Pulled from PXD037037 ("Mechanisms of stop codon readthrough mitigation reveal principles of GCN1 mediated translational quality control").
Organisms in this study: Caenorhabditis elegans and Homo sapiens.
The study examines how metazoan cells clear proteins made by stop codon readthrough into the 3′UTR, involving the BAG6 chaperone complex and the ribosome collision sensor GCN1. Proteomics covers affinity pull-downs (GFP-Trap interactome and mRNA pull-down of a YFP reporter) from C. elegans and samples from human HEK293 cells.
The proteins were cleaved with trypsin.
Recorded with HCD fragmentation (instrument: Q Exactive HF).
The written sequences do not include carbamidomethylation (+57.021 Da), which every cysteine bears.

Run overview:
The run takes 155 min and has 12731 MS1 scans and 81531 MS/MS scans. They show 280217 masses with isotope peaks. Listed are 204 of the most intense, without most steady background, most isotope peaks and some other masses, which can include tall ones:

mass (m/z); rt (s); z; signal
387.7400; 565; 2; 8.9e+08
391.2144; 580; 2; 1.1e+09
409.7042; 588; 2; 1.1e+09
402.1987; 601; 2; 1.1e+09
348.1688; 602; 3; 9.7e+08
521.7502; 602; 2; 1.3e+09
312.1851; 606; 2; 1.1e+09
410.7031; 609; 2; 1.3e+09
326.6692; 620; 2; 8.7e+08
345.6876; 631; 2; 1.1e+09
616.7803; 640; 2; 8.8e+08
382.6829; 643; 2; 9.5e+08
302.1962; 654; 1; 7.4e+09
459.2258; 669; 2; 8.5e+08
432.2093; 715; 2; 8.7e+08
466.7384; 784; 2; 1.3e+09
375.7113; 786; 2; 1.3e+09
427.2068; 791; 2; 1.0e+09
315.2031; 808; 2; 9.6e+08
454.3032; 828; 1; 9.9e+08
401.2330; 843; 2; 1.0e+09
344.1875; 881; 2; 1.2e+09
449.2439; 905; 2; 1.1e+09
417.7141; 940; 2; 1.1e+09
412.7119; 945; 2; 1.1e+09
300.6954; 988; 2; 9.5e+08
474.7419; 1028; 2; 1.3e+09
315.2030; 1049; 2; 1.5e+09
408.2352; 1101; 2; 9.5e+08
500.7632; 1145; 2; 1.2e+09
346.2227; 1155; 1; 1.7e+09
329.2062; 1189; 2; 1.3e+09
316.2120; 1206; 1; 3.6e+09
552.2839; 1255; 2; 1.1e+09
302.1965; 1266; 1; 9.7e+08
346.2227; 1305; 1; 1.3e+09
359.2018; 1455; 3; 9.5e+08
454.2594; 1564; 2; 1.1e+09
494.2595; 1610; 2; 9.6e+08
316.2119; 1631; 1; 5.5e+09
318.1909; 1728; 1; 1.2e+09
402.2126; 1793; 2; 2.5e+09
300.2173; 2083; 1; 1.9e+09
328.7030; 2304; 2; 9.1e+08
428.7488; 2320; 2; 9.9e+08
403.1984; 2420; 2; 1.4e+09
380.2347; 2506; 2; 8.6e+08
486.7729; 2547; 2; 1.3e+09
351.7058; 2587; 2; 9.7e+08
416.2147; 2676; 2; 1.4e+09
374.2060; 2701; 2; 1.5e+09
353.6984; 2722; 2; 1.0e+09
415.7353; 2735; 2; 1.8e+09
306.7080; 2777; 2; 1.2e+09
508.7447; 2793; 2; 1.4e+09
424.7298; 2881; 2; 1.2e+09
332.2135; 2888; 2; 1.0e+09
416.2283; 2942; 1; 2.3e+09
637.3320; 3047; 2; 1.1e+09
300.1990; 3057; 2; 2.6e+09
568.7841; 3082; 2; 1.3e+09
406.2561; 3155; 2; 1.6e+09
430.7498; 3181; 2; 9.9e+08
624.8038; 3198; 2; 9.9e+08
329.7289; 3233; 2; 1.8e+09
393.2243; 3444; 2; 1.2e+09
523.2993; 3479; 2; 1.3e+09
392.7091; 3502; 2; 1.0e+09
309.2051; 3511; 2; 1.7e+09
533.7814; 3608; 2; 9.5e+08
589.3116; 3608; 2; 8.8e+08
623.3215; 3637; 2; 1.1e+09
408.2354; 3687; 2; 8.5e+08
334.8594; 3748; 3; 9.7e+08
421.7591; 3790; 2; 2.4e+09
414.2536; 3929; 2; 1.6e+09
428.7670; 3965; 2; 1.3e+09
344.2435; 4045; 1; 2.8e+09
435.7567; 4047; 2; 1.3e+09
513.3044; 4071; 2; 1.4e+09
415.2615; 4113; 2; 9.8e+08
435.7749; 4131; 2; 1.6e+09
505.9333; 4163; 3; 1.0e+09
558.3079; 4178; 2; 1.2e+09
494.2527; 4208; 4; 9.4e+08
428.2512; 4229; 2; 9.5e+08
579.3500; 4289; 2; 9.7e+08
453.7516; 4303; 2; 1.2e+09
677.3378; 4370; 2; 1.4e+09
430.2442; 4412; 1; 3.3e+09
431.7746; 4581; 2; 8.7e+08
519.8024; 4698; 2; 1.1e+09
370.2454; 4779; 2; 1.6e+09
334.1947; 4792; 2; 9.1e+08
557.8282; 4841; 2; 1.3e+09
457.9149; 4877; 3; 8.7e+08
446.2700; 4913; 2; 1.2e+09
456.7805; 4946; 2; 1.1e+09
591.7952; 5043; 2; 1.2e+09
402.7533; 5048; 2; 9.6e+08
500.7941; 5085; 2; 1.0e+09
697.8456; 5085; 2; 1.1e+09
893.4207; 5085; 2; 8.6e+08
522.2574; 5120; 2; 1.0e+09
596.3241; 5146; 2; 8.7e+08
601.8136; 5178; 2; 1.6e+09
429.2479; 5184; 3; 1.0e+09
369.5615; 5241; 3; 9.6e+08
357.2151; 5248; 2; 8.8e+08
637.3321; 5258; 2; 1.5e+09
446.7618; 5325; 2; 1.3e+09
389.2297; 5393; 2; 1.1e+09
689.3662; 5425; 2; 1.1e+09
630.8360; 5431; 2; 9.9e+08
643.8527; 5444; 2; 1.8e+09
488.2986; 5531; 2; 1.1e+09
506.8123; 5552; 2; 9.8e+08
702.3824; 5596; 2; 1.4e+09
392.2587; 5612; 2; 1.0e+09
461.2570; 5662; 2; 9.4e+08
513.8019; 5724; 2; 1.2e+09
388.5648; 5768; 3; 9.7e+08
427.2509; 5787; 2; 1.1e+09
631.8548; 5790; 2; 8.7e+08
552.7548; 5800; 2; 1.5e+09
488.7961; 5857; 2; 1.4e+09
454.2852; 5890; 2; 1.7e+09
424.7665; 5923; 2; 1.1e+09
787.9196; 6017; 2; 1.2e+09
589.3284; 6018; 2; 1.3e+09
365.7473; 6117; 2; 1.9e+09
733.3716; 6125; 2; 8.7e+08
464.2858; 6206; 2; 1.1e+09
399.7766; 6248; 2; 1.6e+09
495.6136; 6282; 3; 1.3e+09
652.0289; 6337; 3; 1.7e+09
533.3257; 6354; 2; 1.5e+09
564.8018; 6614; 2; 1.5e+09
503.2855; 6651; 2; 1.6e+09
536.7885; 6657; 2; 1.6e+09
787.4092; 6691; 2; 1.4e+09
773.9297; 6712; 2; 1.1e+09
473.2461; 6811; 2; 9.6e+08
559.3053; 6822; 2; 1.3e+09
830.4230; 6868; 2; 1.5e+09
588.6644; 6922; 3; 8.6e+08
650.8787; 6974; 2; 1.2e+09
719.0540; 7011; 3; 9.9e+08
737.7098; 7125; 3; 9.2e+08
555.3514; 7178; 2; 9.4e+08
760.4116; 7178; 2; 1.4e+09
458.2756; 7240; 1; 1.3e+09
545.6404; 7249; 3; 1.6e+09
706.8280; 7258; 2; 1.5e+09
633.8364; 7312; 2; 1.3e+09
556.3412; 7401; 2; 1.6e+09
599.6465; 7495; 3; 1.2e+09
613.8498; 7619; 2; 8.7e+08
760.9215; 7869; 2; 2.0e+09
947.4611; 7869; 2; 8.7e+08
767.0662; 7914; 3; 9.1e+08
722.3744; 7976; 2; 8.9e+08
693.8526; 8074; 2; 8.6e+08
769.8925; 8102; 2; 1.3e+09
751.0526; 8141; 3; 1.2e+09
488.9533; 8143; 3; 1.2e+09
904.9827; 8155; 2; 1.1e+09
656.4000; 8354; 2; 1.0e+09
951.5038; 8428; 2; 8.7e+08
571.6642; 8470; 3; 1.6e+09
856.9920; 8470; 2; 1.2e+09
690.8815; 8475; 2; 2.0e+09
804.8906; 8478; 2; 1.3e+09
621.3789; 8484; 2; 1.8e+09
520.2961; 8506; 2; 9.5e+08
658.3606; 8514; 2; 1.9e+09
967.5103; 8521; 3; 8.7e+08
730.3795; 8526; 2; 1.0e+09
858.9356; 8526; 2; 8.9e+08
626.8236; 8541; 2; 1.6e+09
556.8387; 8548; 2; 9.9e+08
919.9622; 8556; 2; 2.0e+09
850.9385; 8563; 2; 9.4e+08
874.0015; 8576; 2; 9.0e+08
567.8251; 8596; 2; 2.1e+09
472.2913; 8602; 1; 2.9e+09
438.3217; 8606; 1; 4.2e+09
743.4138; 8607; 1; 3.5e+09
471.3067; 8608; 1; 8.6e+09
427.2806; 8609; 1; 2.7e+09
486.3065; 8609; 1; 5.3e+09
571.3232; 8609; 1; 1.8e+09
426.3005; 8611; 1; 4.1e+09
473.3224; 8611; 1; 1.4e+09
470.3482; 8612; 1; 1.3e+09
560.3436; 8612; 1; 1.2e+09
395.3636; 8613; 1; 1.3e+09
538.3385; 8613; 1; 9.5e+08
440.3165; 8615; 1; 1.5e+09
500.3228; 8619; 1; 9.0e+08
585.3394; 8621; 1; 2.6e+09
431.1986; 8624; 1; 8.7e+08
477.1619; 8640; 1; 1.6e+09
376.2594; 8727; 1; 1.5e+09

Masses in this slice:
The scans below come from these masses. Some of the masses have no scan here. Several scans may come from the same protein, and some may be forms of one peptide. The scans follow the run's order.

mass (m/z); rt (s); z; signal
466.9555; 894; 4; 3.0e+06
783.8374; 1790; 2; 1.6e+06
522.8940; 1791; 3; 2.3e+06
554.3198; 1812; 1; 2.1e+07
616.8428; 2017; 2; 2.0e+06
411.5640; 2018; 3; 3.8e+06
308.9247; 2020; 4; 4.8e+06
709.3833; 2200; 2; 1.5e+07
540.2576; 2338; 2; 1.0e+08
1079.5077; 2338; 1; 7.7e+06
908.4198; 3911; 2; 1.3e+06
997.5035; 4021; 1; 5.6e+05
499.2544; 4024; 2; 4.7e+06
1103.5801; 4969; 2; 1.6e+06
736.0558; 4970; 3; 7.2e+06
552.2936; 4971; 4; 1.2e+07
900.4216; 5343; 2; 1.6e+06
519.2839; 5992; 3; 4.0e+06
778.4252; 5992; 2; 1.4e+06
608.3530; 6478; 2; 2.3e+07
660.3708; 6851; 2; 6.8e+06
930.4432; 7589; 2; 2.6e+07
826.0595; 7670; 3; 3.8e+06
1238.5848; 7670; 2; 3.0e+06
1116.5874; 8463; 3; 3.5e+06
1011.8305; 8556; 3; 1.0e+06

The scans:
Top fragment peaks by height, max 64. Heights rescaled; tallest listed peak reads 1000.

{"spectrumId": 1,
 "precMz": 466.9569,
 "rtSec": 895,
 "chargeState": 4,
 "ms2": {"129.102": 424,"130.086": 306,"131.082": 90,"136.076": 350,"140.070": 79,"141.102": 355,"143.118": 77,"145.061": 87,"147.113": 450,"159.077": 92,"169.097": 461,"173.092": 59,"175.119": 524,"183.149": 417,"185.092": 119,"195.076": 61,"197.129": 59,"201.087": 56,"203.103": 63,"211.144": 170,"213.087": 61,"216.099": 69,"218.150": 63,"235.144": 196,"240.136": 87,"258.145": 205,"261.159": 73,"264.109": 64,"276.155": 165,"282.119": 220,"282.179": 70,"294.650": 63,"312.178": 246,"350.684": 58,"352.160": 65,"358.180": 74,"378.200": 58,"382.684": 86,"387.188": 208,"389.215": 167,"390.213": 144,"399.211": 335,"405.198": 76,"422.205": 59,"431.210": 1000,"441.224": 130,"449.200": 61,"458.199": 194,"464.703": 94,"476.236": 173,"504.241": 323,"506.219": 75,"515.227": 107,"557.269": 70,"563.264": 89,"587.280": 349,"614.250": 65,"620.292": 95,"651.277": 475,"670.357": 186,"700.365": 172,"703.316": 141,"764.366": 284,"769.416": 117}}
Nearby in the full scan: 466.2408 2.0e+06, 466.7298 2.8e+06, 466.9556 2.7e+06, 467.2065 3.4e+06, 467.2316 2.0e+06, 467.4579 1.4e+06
Top candidate: SGHISR[Deamidated]ECTESGSAEEK [30%]; else SGHISRECTESGSAEEK with an M+1 precursor [15%]; else something else [55%]
Peak assignments, taking the likeliest candidate: 129.102 (y1-H2O); 130.086 (y1-NH3); 145.061 (b2); 147.113 (y1); 203.103 (y3^2); 216.099 (internal-GSA); 258.145 (y2-H2O); 264.109 (b3-H2O); 276.155 (y2); 282.119 (b3); 387.188 (y3-H2O); 405.198 (y3); 464.703 (b8^2); 476.236 (y4); 506.219 (b9-H2O^2); 515.227 (b9^2); 563.264 (y5); 614.250 (b11-H2O^2); 620.292 (y6)

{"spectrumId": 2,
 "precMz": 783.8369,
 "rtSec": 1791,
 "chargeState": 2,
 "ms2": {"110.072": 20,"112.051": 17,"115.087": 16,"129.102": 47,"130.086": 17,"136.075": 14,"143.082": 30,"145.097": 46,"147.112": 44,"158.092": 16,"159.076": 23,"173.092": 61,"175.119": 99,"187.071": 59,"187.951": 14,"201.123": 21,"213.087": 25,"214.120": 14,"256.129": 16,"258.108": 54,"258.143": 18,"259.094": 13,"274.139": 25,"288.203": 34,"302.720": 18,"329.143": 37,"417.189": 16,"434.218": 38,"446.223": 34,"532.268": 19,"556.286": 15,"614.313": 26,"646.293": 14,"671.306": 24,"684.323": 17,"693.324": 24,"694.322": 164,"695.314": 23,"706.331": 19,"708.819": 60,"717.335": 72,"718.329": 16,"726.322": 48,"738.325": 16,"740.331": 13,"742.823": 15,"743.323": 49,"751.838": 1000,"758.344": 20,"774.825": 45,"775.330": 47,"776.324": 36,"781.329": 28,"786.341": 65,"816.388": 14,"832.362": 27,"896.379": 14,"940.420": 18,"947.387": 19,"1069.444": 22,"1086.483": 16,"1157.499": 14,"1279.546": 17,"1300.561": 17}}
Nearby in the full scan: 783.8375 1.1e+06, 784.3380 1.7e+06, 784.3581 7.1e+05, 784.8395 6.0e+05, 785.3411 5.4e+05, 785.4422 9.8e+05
Top candidate: DAAAARDDAM[Oxidation]ECVR [99%]
Peak assignments: 158.092 (y1-NH3); 159.076 (a2); 175.119 (y1); 187.071 (b2); 214.120 (internal-AAA); 258.108 (b3); 329.143 (b4); 417.189 (y3-NH3); 434.218 (y3); 556.286 (b6); 646.293 (y5-CH4SO); 671.306 (b7); 694.322 (y13-CH4SO^2); 717.335 (y6-CH4SO); 726.322 (y13^2); 751.838 (parent-CH4SO^2); 758.344 (a8); 774.825 (parent-H2O^2); 775.330 (parent-NH3^2); 781.329 (y6); 786.341 (b8); 832.362 (y7-CH4SO); 947.387 (y8-CH4SO)

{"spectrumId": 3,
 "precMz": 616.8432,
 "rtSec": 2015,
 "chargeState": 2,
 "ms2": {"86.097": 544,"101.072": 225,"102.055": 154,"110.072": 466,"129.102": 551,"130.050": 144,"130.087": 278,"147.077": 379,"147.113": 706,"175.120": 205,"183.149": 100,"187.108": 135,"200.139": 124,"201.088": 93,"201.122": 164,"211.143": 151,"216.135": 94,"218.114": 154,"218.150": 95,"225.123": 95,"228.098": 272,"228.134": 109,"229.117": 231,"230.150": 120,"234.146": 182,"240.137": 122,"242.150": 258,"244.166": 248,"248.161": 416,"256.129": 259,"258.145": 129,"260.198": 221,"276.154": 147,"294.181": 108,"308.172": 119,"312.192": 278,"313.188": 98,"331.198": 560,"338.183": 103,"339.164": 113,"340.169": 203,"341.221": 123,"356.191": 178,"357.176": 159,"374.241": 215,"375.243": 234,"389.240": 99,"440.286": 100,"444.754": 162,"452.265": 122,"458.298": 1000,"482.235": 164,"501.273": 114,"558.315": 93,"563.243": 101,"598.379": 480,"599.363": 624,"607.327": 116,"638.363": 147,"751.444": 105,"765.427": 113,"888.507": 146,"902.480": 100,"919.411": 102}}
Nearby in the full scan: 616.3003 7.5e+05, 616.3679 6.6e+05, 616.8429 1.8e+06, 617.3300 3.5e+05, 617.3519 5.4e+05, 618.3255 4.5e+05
Top candidate: GSTVHIGIHPSK [99%]
Peak assignments: 86.097 (imm L/I); 110.072 (imm H); 129.102 (y1-H2O); 130.087 (y1-NH3); 147.113 (y1); 216.135 (y2-H2O); 218.114 (a3); 228.098 (b3-H2O); 234.146 (y2); 308.172 (internal-HIG); 313.188 (y3-H2O); 331.198 (y3); 338.183 (internal-TVH); 444.754 (y8^2); 482.235 (b5); 638.363 (y6); 751.444 (y7); 765.427 (b8); 888.507 (y8); 902.480 (b9)

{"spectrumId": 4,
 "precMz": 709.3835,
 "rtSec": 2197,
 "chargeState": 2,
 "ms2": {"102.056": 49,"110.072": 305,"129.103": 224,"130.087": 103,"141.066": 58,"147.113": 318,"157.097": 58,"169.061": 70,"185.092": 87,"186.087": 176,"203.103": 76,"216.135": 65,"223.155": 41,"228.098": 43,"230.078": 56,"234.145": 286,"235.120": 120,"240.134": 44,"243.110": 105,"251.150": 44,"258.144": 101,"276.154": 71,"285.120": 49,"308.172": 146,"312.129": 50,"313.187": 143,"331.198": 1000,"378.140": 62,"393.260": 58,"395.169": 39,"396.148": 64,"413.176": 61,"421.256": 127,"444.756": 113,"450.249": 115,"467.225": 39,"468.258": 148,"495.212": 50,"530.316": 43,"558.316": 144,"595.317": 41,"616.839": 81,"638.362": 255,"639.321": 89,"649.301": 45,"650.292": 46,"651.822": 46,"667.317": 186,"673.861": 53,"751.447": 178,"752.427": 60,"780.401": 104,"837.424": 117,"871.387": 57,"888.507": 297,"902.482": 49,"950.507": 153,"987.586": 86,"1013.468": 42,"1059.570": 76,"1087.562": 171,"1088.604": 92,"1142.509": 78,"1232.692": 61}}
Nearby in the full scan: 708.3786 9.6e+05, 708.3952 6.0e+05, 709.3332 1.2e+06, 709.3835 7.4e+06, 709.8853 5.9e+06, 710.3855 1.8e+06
Against scan 3, this peptide measures about 185.08 Da heavier. Recurring here: scan 3's y1, y2, y3, y6, y7, y8 and y8^2. Moved by the same mass: that scan's b5 to 667.317 (b7 here), b8 to 950.507 (b10 here), b9 to 1087.562 (b11 here).
Top candidate: ANGSTVHIGIHPSK [99%]
Peak assignments: 110.072 (imm H); 129.103 (y1-H2O); 130.087 (y1-NH3); 147.113 (y1); 157.097 (internal-PS-CO); 169.061 (b2-NH3); 185.092 (internal-PS); 186.087 (b2); 216.135 (y2-H2O); 223.155 (internal-HI-CO); 234.145 (y2); 235.120 (internal-HP); 243.110 (b3); 251.150 (internal-HI); 308.172 (internal-HIG); 312.129 (b4-H2O); 313.187 (y3-H2O); 331.198 (y3); 413.176 (b5-H2O); 421.256 (internal-HIGI); 444.756 (y8^2); 450.249 (y4-H2O); 468.258 (y4); 616.839 (y12^2); 638.362 (y6); 639.321 (a7); 649.301 (b7-H2O); 650.292 (b7-NH3); 667.317 (b7); 673.861 (y13^2); 751.447 (y7); 780.401 (b8); 837.424 (b9); 888.507 (y8); 950.507 (b10); 1059.570 (a11); 1087.562 (b11)

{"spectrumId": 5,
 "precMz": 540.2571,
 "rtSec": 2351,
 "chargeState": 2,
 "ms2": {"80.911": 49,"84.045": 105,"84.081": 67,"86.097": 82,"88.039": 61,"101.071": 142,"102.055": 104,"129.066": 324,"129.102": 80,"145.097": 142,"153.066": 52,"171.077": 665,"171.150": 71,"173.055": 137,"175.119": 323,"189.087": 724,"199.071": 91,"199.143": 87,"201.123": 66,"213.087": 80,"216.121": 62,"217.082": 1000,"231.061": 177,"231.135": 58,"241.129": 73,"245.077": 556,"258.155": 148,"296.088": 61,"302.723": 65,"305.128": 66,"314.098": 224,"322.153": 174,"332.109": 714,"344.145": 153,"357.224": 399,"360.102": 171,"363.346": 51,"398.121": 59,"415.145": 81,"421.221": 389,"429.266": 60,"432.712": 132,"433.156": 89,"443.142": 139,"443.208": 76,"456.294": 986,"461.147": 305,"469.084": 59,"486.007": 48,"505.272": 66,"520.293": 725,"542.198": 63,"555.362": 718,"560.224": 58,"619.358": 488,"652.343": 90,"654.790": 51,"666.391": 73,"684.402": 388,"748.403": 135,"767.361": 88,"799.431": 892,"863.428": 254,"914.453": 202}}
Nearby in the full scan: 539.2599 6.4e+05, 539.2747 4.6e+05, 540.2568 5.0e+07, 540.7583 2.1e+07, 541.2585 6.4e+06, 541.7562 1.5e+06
Top candidate: TDDEVVVM[Oxidation]R [99%]
Peak assignments: 84.045 (imm E-H2O); 88.039 (imm D); 102.055 (imm E); 171.150 (internal-VV-CO); 175.119 (y1); 189.087 (a2); 199.071 (b2-H2O); 199.143 (internal-VV); 217.082 (b2); 231.061 (internal-DD); 245.077 (internal-DE); 258.155 (y2-CH4SO); 305.128 (y2-NH3); 314.098 (b3-H2O); 322.153 (y2); 332.109 (b3); 344.145 (internal-DEV); 357.224 (y3-CH4SO); 360.102 (internal-DDE); 421.221 (y3); 433.156 (a4); 443.142 (b4-H2O); 456.294 (y4-CH4SO); 461.147 (b4); 520.293 (y4); 555.362 (y5-CH4SO); 560.224 (b5); 619.358 (y5); 684.402 (y6-CH4SO); 748.403 (y6); 799.431 (y7-CH4SO); 863.428 (y7); 914.453 (y8-CH4SO)

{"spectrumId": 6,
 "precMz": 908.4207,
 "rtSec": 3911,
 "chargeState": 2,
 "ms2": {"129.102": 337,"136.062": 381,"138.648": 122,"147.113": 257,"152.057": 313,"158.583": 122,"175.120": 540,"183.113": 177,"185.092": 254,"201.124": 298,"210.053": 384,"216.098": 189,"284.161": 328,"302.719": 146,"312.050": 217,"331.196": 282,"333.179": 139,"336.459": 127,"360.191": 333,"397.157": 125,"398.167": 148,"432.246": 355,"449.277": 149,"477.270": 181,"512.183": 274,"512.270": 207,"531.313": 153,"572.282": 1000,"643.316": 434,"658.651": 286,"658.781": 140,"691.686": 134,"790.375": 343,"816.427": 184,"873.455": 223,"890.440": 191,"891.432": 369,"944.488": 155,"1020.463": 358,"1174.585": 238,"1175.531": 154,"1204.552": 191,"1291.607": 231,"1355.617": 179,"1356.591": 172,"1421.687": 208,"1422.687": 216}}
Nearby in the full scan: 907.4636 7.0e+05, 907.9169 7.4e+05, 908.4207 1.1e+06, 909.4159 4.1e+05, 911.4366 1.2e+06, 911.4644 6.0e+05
Top candidate: LSASTSTM[Oxidation]ETFAPNGER with an M+1 precursor [90%]
Peak assignments: 175.120 (y1); 183.113 (b2-H2O); 201.124 (b2); 398.167 (internal-PNGE); 572.282 (y5); 643.316 (y6); 790.375 (y7); 891.432 (y8); 1020.463 (y9); 1204.552 (y11-CH4SO)

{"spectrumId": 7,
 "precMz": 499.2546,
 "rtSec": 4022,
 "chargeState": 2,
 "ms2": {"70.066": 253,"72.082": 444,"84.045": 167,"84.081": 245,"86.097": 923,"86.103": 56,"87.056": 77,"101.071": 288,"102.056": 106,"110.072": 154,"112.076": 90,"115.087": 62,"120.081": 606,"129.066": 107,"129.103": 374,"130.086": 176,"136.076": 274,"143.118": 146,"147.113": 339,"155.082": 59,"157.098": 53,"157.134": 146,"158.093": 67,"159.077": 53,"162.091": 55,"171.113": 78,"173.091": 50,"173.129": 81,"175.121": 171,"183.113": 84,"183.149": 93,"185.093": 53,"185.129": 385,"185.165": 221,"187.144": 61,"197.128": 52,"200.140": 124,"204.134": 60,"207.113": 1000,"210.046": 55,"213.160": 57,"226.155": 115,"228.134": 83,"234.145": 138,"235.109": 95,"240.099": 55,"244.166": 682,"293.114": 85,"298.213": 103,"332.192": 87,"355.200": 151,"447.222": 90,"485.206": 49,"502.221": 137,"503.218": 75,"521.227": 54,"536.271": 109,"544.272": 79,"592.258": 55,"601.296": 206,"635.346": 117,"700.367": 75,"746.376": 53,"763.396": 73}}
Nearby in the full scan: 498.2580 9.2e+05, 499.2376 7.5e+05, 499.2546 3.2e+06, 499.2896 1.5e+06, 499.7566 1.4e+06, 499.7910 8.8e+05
Top candidate: SFQVYEPK [99%]
Peak assignments: 70.066 (imm P); 72.082 (imm V); 84.045 (imm E-H2O); 84.081 (imm K-NH3); 101.071 (imm Q); 102.056 (imm E); 120.081 (imm F); 129.103 (y1-H2O); 130.086 (y1-NH3); 136.076 (imm Y); 147.113 (y1); 200.140 (internal-QV-CO); 207.113 (a2); 226.155 (y2-H2O); 228.134 (internal-QV); 235.109 (b2); 244.166 (y2); 293.114 (internal-YE); 355.200 (y3-H2O); 447.222 (y7-NH3^2); 536.271 (y4); 635.346 (y5); 746.376 (y6-NH3); 763.396 (y6)

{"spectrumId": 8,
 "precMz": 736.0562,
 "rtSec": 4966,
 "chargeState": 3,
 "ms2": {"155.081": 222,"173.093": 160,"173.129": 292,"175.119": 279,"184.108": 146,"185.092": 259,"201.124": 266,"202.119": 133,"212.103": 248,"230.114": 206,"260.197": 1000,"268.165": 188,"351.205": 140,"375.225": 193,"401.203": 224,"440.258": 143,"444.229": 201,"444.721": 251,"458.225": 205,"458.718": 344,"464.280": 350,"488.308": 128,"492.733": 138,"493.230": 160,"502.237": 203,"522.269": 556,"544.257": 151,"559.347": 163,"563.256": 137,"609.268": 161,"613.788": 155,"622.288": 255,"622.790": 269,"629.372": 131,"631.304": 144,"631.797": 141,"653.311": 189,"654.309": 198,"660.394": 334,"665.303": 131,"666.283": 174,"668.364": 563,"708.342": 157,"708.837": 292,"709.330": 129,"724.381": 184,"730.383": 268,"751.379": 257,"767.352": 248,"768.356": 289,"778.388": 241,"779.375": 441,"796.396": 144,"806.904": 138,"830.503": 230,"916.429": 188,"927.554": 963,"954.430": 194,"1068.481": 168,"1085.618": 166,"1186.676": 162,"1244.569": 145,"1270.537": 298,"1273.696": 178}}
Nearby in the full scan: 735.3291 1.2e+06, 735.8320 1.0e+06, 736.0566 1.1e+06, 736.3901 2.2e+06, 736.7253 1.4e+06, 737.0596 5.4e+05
Top candidate: QTASHTGIHSTGTPGITALDIK [99%]
Peak assignments: 155.081 (internal-PG); 173.093 (internal-TA); 202.119 (a2); 212.103 (b2-H2O); 230.114 (b2); 260.197 (y2); 268.165 (internal-PGI); 375.225 (y3); 401.203 (internal-TALD); 458.225 (b9-H2O^2); 458.718 (b9-NH3^2); 464.280 (y9^2); 488.308 (y4); 502.237 (b10-NH3^2); 559.347 (y5); 609.268 (b6-NH3); 631.304 (b13-H2O^2); 631.797 (b13-NH3^2); 660.394 (y6); 665.303 (b7-H2O); 666.283 (b7-NH3); 708.342 (b15-H2O^2); 708.837 (b15-NH3^2); 730.383 (parent-NH3^3); 778.388 (b8-H2O); 779.375 (b8-NH3); 796.396 (b8); 830.503 (y8); 916.429 (b9-NH3); 927.554 (y9); 1085.618 (y11); 1186.676 (y12); 1273.696 (y13)

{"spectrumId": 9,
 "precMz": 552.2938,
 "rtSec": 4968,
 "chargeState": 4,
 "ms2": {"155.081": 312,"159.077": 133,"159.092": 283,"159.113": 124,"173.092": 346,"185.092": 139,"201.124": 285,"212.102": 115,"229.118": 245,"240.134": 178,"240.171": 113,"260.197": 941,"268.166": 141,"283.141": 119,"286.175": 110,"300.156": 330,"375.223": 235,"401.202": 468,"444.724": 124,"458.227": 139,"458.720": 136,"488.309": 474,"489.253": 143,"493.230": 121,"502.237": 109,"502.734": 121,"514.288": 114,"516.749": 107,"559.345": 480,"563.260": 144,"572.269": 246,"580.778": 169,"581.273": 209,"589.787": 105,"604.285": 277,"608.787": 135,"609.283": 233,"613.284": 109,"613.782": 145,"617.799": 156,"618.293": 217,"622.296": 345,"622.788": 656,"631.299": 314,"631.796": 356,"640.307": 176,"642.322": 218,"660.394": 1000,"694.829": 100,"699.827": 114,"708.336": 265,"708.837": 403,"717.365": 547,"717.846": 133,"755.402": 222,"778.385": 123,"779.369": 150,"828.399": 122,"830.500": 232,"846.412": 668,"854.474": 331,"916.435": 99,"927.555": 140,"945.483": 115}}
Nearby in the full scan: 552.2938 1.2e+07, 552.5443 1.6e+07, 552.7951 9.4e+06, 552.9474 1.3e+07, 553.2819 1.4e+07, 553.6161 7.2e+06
Same neutral mass as scan 8, in a different charge state and at about the same time. The peaks in common include that scan's y2, y3, y4, y5, y6, y8 and y9.
Top candidate: QTASHTGIHSTGTPGITALDIK [90%]
Peak assignments: 155.081 (internal-PG); 173.092 (internal-TA); 201.124 (internal-LD-CO); 212.102 (b2-H2O); 229.118 (internal-LD); 260.197 (y2); 268.166 (internal-PGI); 283.141 (b3-H2O); 286.175 (internal-ITA); 300.156 (internal-ALD); 375.223 (y3); 401.202 (internal-TALD); 458.227 (b9-H2O^2); 458.720 (b9-NH3^2); 488.309 (y4); 502.237 (b10-NH3^2); 502.734 (b10-NH3^2+i); 559.345 (y5); 580.778 (b12-H2O^2); 581.273 (b12-NH3^2); 589.787 (b12^2); 631.299 (b13-H2O^2); 631.796 (b13-NH3^2); 640.307 (b13^2); 660.394 (y6); 708.336 (b15-H2O^2); 708.837 (b15-NH3^2); 778.385 (b8-H2O); 779.369 (b8-NH3); 830.500 (y8); 916.435 (b9-NH3); 927.555 (y9)
Likely also present: ASVELDQWR, charge 2, m/z 552.28; its peaks: 159.077 (b2); 604.285 (y4); 717.365 (y5); 846.412 (y6); 945.483 (y7)

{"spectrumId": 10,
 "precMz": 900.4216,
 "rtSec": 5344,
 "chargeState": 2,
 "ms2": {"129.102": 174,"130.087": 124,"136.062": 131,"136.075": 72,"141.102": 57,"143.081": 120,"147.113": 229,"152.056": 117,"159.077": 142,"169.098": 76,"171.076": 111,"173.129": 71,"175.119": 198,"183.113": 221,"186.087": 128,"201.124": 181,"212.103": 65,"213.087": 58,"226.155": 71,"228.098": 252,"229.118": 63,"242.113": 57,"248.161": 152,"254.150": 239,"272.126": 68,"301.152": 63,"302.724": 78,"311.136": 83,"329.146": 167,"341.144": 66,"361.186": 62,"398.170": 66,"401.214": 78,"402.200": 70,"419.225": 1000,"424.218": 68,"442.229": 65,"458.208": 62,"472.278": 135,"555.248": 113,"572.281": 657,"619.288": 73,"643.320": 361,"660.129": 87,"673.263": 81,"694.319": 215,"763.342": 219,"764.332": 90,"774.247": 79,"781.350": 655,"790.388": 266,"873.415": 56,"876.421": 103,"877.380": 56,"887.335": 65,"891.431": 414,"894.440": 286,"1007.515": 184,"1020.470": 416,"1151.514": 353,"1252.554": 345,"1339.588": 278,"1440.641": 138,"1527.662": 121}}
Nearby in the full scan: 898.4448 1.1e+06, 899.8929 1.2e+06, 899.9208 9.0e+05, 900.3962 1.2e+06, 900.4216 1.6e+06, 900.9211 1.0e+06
Top candidate: LSASTSTMETFAPNGER with an M+1 precursor [99%]
Peak assignments: 141.102 (internal-AP-CO); 159.077 (internal-SA); 169.098 (internal-AP); 173.129 (a2); 175.119 (y1); 183.113 (b2-H2O); 201.124 (b2); 212.103 (internal-PN); 254.150 (b3-H2O); 361.186 (y3); 442.229 (b5-H2O); 458.208 (y4-NH3); 555.248 (y5-NH3); 572.281 (y5); 643.320 (y6); 764.332 (y14^2); 790.388 (y7); 873.415 (y8-H2O); 891.431 (y8); 1020.470 (y9); 1151.514 (y10); 1252.554 (y11); 1339.588 (y12); 1440.641 (y13); 1527.662 (y14)

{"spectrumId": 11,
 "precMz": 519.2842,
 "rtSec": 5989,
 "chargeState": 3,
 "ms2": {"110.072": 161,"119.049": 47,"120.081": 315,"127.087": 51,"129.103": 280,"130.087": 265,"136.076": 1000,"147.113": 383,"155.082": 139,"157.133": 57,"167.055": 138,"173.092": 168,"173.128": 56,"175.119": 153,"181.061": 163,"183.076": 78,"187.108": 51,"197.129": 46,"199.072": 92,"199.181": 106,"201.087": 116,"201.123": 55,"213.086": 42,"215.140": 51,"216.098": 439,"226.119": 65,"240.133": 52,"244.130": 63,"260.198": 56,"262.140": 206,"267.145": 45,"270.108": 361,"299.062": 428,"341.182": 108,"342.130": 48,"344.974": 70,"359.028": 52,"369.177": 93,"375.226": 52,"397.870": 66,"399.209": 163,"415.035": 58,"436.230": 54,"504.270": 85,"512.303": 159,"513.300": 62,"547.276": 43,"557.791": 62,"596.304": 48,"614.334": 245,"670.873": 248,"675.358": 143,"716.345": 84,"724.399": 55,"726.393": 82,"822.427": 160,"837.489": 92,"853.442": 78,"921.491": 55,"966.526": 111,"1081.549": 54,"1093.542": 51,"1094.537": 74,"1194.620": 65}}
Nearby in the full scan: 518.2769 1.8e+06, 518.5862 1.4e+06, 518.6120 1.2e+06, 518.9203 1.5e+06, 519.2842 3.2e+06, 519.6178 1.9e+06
Top candidate: SQILERIPDELDK [99%]
Peak assignments: 129.103 (y1-H2O); 130.087 (y1-NH3); 147.113 (y1); 199.072 (b2-NH3); 216.098 (b2); 244.130 (y2-H2O); 262.140 (y2); 342.130 (internal-PDE); 375.226 (y3); 504.270 (y4); 557.791 (y9^2); 614.334 (y10^2); 670.873 (y11^2); 716.345 (y6); 726.393 (y12-NH3^2)

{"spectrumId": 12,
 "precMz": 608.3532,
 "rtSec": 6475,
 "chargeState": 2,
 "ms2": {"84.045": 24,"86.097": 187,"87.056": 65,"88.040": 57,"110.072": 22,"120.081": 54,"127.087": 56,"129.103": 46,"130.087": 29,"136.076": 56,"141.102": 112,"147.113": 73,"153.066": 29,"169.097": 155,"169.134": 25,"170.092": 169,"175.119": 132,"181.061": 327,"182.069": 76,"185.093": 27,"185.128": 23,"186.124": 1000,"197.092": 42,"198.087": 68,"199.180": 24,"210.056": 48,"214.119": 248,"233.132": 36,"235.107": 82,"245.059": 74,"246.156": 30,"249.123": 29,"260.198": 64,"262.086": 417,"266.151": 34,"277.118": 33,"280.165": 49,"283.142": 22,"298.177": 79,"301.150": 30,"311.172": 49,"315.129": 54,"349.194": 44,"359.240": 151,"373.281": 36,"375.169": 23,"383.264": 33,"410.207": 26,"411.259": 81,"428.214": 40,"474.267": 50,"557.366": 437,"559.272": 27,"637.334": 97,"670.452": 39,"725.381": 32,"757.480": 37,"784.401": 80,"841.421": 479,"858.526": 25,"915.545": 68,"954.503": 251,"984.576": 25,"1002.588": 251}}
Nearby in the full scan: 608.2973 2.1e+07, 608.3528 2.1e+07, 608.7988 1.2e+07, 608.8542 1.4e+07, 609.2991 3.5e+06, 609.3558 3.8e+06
Top candidate: NVSGTSIPSLLK [99%]
Peak assignments: 86.097 (imm L/I); 87.056 (a1); 129.103 (y1-H2O); 130.087 (y1-NH3); 147.113 (y1); 185.093 (internal-PS); 186.124 (a2); 197.092 (b2-NH3); 214.119 (b2); 260.198 (y2); 280.165 (internal-SIP-H2O); 283.142 (b3-H2O); 298.177 (internal-SIP); 301.150 (b3); 373.281 (y3); 411.259 (internal-IPSL); 557.366 (y5); 670.452 (y6); 757.480 (y7); 858.526 (y8); 915.545 (y9); 984.576 (y10-H2O); 1002.588 (y10)
Likely also present: NM[Oxidation]IGFYDLAR, charge 2, m/z 608.30; its peaks: 175.119 (y1); 246.156 (y2); 262.086 (b2); 359.240 (y3); 375.169 (b3); 474.267 (y4); 637.334 (y5); 784.401 (y6); 841.421 (y7); 954.503 (y8)

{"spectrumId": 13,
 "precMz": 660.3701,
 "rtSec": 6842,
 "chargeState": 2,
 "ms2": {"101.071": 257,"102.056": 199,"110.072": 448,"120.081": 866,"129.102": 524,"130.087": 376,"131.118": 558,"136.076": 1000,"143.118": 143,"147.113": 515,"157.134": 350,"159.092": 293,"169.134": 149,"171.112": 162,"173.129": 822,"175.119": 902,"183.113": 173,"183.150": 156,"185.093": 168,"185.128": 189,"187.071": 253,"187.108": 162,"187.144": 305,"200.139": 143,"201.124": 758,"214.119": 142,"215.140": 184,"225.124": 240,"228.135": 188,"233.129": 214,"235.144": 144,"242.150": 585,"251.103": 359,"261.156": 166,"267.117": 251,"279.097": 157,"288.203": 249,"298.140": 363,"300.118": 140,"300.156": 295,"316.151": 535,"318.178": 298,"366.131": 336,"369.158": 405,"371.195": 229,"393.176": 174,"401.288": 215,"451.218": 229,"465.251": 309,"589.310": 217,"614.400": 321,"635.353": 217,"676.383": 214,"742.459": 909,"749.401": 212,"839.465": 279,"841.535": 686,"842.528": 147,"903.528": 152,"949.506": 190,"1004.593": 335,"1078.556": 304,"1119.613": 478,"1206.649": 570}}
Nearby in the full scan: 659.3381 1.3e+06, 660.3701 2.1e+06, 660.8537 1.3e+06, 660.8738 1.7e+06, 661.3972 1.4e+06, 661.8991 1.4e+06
Top candidate: ISDYVQNVILR [99%]
Peak assignments: 101.071 (imm Q); 136.076 (imm Y); 173.129 (a2); 175.119 (y1); 183.113 (b2-H2O); 201.124 (b2); 288.203 (y2); 298.140 (b3-H2O); 316.151 (b3); 366.131 (internal-SDY); 401.288 (y3); 614.400 (y5); 742.459 (y6); 1004.593 (y8); 1119.613 (y9); 1206.649 (y10)

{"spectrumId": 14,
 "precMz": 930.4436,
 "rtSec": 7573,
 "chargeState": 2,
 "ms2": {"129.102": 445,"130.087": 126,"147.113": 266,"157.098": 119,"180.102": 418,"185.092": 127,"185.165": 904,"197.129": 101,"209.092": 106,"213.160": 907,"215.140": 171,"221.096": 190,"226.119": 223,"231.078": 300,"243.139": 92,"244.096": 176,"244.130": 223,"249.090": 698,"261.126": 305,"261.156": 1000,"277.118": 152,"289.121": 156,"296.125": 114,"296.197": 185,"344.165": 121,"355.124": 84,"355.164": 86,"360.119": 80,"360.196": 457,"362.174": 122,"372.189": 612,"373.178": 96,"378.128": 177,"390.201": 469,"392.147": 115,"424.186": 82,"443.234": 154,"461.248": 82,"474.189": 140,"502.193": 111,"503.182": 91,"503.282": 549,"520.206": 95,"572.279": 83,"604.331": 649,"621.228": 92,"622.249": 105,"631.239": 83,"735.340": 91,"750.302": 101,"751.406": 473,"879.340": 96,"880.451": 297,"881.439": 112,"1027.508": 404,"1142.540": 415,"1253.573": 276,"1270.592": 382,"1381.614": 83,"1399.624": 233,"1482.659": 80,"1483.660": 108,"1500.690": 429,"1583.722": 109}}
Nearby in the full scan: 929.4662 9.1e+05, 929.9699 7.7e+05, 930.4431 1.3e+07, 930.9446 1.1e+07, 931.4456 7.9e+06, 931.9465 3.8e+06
Top candidate: not identified

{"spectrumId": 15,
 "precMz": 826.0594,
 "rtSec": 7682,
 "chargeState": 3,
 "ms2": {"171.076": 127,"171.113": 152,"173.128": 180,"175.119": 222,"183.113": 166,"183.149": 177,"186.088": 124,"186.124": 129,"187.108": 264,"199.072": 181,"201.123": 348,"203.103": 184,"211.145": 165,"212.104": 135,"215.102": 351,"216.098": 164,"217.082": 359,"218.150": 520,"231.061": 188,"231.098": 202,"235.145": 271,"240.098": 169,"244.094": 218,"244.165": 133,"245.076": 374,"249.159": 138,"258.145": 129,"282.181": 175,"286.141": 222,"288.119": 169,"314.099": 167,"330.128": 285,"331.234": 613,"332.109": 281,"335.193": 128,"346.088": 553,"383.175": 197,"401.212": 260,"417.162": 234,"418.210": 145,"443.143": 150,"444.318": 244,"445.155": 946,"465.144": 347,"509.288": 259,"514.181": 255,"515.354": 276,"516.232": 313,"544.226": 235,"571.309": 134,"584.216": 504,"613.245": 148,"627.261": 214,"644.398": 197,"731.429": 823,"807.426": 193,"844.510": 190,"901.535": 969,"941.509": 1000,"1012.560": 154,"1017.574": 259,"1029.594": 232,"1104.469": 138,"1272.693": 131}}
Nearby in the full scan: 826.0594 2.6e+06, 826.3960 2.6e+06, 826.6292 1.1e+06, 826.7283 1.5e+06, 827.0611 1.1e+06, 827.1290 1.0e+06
Top candidate: VDDDVSIDESEDQQGLSEAILAK [99%]
Peak assignments: 187.108 (a2); 201.123 (y2-NH3); 215.102 (b2); 218.150 (y2); 258.145 (internal-GLS); 288.119 (internal-SEA); 314.099 (internal-DES-H2O); 330.128 (b3); 331.234 (y3); 332.109 (internal-DES); 346.088 (internal-DDD); 417.162 (a4); 444.318 (y4); 445.155 (b4); 515.354 (y5); 516.232 (a5); 544.226 (b5); 613.245 (b6-H2O); 644.398 (y6); 731.429 (y7); 844.510 (y8); 901.535 (y9); 1012.560 (y10-NH3); 1029.594 (y10)

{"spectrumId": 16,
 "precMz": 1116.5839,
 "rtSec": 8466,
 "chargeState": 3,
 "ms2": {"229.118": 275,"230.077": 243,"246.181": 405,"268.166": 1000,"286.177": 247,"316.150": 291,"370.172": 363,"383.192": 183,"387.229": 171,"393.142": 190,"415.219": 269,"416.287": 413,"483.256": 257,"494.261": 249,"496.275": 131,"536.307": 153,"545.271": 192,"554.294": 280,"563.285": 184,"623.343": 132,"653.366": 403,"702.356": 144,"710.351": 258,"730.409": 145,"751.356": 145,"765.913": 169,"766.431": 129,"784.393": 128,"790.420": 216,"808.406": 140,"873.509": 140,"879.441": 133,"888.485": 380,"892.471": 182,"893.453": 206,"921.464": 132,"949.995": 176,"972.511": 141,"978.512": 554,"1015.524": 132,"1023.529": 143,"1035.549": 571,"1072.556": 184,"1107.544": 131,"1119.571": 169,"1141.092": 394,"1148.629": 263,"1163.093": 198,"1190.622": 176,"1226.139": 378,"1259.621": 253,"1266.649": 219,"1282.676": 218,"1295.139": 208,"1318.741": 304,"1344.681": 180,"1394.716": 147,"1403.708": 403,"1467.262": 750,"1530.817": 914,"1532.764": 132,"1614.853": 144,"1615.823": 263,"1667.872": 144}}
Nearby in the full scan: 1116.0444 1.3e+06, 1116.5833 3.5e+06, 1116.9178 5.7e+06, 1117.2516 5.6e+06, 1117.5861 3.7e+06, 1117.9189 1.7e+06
Top candidate: VSVEPGSQIAVHSIEFHPDGLIFGTGAADAVVK [99%]
Peak assignments: 229.118 (internal-VE); 246.181 (y2); 268.166 (b3-H2O); 286.177 (b3); 316.150 (internal-SVE); 370.172 (internal-PGSQ); 383.192 (internal-VEPG); 415.219 (b4); 416.287 (y4); 483.256 (internal-PGSQI); 494.261 (b5-H2O); 496.275 (internal-PDGLI); 554.294 (internal-PGSQIA); 730.409 (y8); 765.913 (y16^2); 784.393 (b8); 888.485 (y10); 1035.549 (y11); 1072.556 (y21^2); 1141.092 (y22^2); 1148.629 (y12); 1190.622 (y23^2); 1226.139 (y24^2); 1282.676 (y25^2); 1318.741 (y14); 1467.262 (y29^2); 1530.817 (y16); 1615.823 (y32-H2O^2); 1667.872 (y17)

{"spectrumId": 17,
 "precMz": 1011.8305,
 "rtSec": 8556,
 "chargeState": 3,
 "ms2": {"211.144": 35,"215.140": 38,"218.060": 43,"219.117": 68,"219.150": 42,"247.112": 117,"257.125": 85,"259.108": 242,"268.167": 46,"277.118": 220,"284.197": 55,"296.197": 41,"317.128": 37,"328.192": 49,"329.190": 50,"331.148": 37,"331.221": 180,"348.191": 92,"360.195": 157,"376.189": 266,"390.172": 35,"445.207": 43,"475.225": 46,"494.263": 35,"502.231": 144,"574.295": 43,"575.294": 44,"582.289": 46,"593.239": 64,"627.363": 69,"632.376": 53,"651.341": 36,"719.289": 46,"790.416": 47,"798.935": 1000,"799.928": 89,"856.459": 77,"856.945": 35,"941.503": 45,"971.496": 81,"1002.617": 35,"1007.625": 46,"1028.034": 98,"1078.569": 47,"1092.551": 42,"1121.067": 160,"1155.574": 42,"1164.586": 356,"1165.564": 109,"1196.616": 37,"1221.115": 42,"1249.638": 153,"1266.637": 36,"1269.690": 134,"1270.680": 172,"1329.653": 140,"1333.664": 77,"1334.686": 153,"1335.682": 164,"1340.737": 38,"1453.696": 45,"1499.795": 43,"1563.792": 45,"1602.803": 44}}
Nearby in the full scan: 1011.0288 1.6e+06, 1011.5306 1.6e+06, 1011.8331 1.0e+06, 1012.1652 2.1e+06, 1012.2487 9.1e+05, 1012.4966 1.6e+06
Top candidate: [Acetyl]-SFVCGISGELTEDPVVSQVSGHIFDRR [99%]
Peak assignments: 215.140 (internal-LT); 218.060 (internal-CG); 259.108 (b2-H2O); 277.118 (b2); 296.197 (internal-PVV); 317.128 (internal-VCG); 331.221 (y2); 348.191 (a3); 376.189 (b3); 494.263 (y8^2); 593.239 (b5); 651.341 (y11^2); 790.416 (y14-NH3^2); 798.935 (y14^2); 971.496 (y17^2); 1028.034 (y18^2); 1092.551 (y19^2); 1121.067 (y20^2); 1155.574 (y21-H2O^2); 1164.586 (y21^2); 1221.115 (y22^2); 1249.638 (y23^2); 1329.653 (y24^2); 1499.795 (y13)

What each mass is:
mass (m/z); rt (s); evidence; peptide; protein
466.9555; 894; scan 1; SGHISR[Deamidated]ECTESGSAEEK (only a guess); CCHC-type domain-containing protein (Q966I7), if the peptide is right
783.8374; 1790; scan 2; DAAAARDDAM[Oxidation]ECVR; cif-1
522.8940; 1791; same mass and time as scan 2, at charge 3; DAAAARDDAM[Oxidation]ECVR; cif-1
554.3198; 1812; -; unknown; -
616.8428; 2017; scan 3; GSTVHIGIHPSK; rpl-26
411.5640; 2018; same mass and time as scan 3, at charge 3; GSTVHIGIHPSK; rpl-26
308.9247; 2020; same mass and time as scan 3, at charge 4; GSTVHIGIHPSK; rpl-26
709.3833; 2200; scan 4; ANGSTVHIGIHPSK; rpl-26
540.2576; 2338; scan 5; TDDEVVVM[Oxidation]R; rpl-26
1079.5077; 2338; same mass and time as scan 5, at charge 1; TDDEVVVM[Oxidation]R; rpl-26
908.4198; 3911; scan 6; LSASTSTM[Oxidation]ETFAPNGER with an M+1 precursor; gls-1
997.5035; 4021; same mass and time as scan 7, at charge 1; SFQVYEPK; Uncharacterized protein (O16266)
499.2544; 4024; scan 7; SFQVYEPK; Uncharacterized protein (O16266)
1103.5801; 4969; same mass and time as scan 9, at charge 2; QTASHTGIHSTGTPGITALDIK; prp-19
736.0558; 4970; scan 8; QTASHTGIHSTGTPGITALDIK; prp-19
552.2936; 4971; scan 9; QTASHTGIHSTGTPGITALDIK; prp-19
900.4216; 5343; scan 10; LSASTSTMETFAPNGER with an M+1 precursor; gls-1
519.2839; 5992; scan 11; SQILERIPDELDK; gls-1
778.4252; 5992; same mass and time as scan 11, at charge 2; SQILERIPDELDK; gls-1
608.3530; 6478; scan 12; NVSGTSIPSLLK; prp-19
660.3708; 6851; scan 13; ISDYVQNVILR; gls-1
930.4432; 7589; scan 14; unknown; -
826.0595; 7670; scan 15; VDDDVSIDESEDQQGLSEAILAK; prp-19
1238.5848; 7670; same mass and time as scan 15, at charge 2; VDDDVSIDESEDQQGLSEAILAK; prp-19
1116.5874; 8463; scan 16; VSVEPGSQIAVHSIEFHPDGLIFGTGAADAVVK; prp-19
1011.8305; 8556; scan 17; [Acetyl]-SFVCGISGELTEDPVVSQVSGHIFDRR; prp-19

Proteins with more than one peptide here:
- Scans 3, 4 and 5: 3 peptides of Large ribosomal subunit protein uL24 (rpl-26, Q19869). These scans cover residues 51-59 and 89-102 of its 142 residues.
- Scans 6, 10, 11 and 13: 3 peptides of Germline survival defective-1 (gls-1, Q8I4M5). These scans cover residues 581-591, 594-606 and 790-806 of its 1052 residues.
- Scans 8, 9, 12, 15, 16 and 17: 5 peptides of Pre-mRNA-processing factor 19 (prp-19, Q10051). These scans cover residues 2-28, 66-77, 143-165, 199-220 and 331-363 of its 492 residues.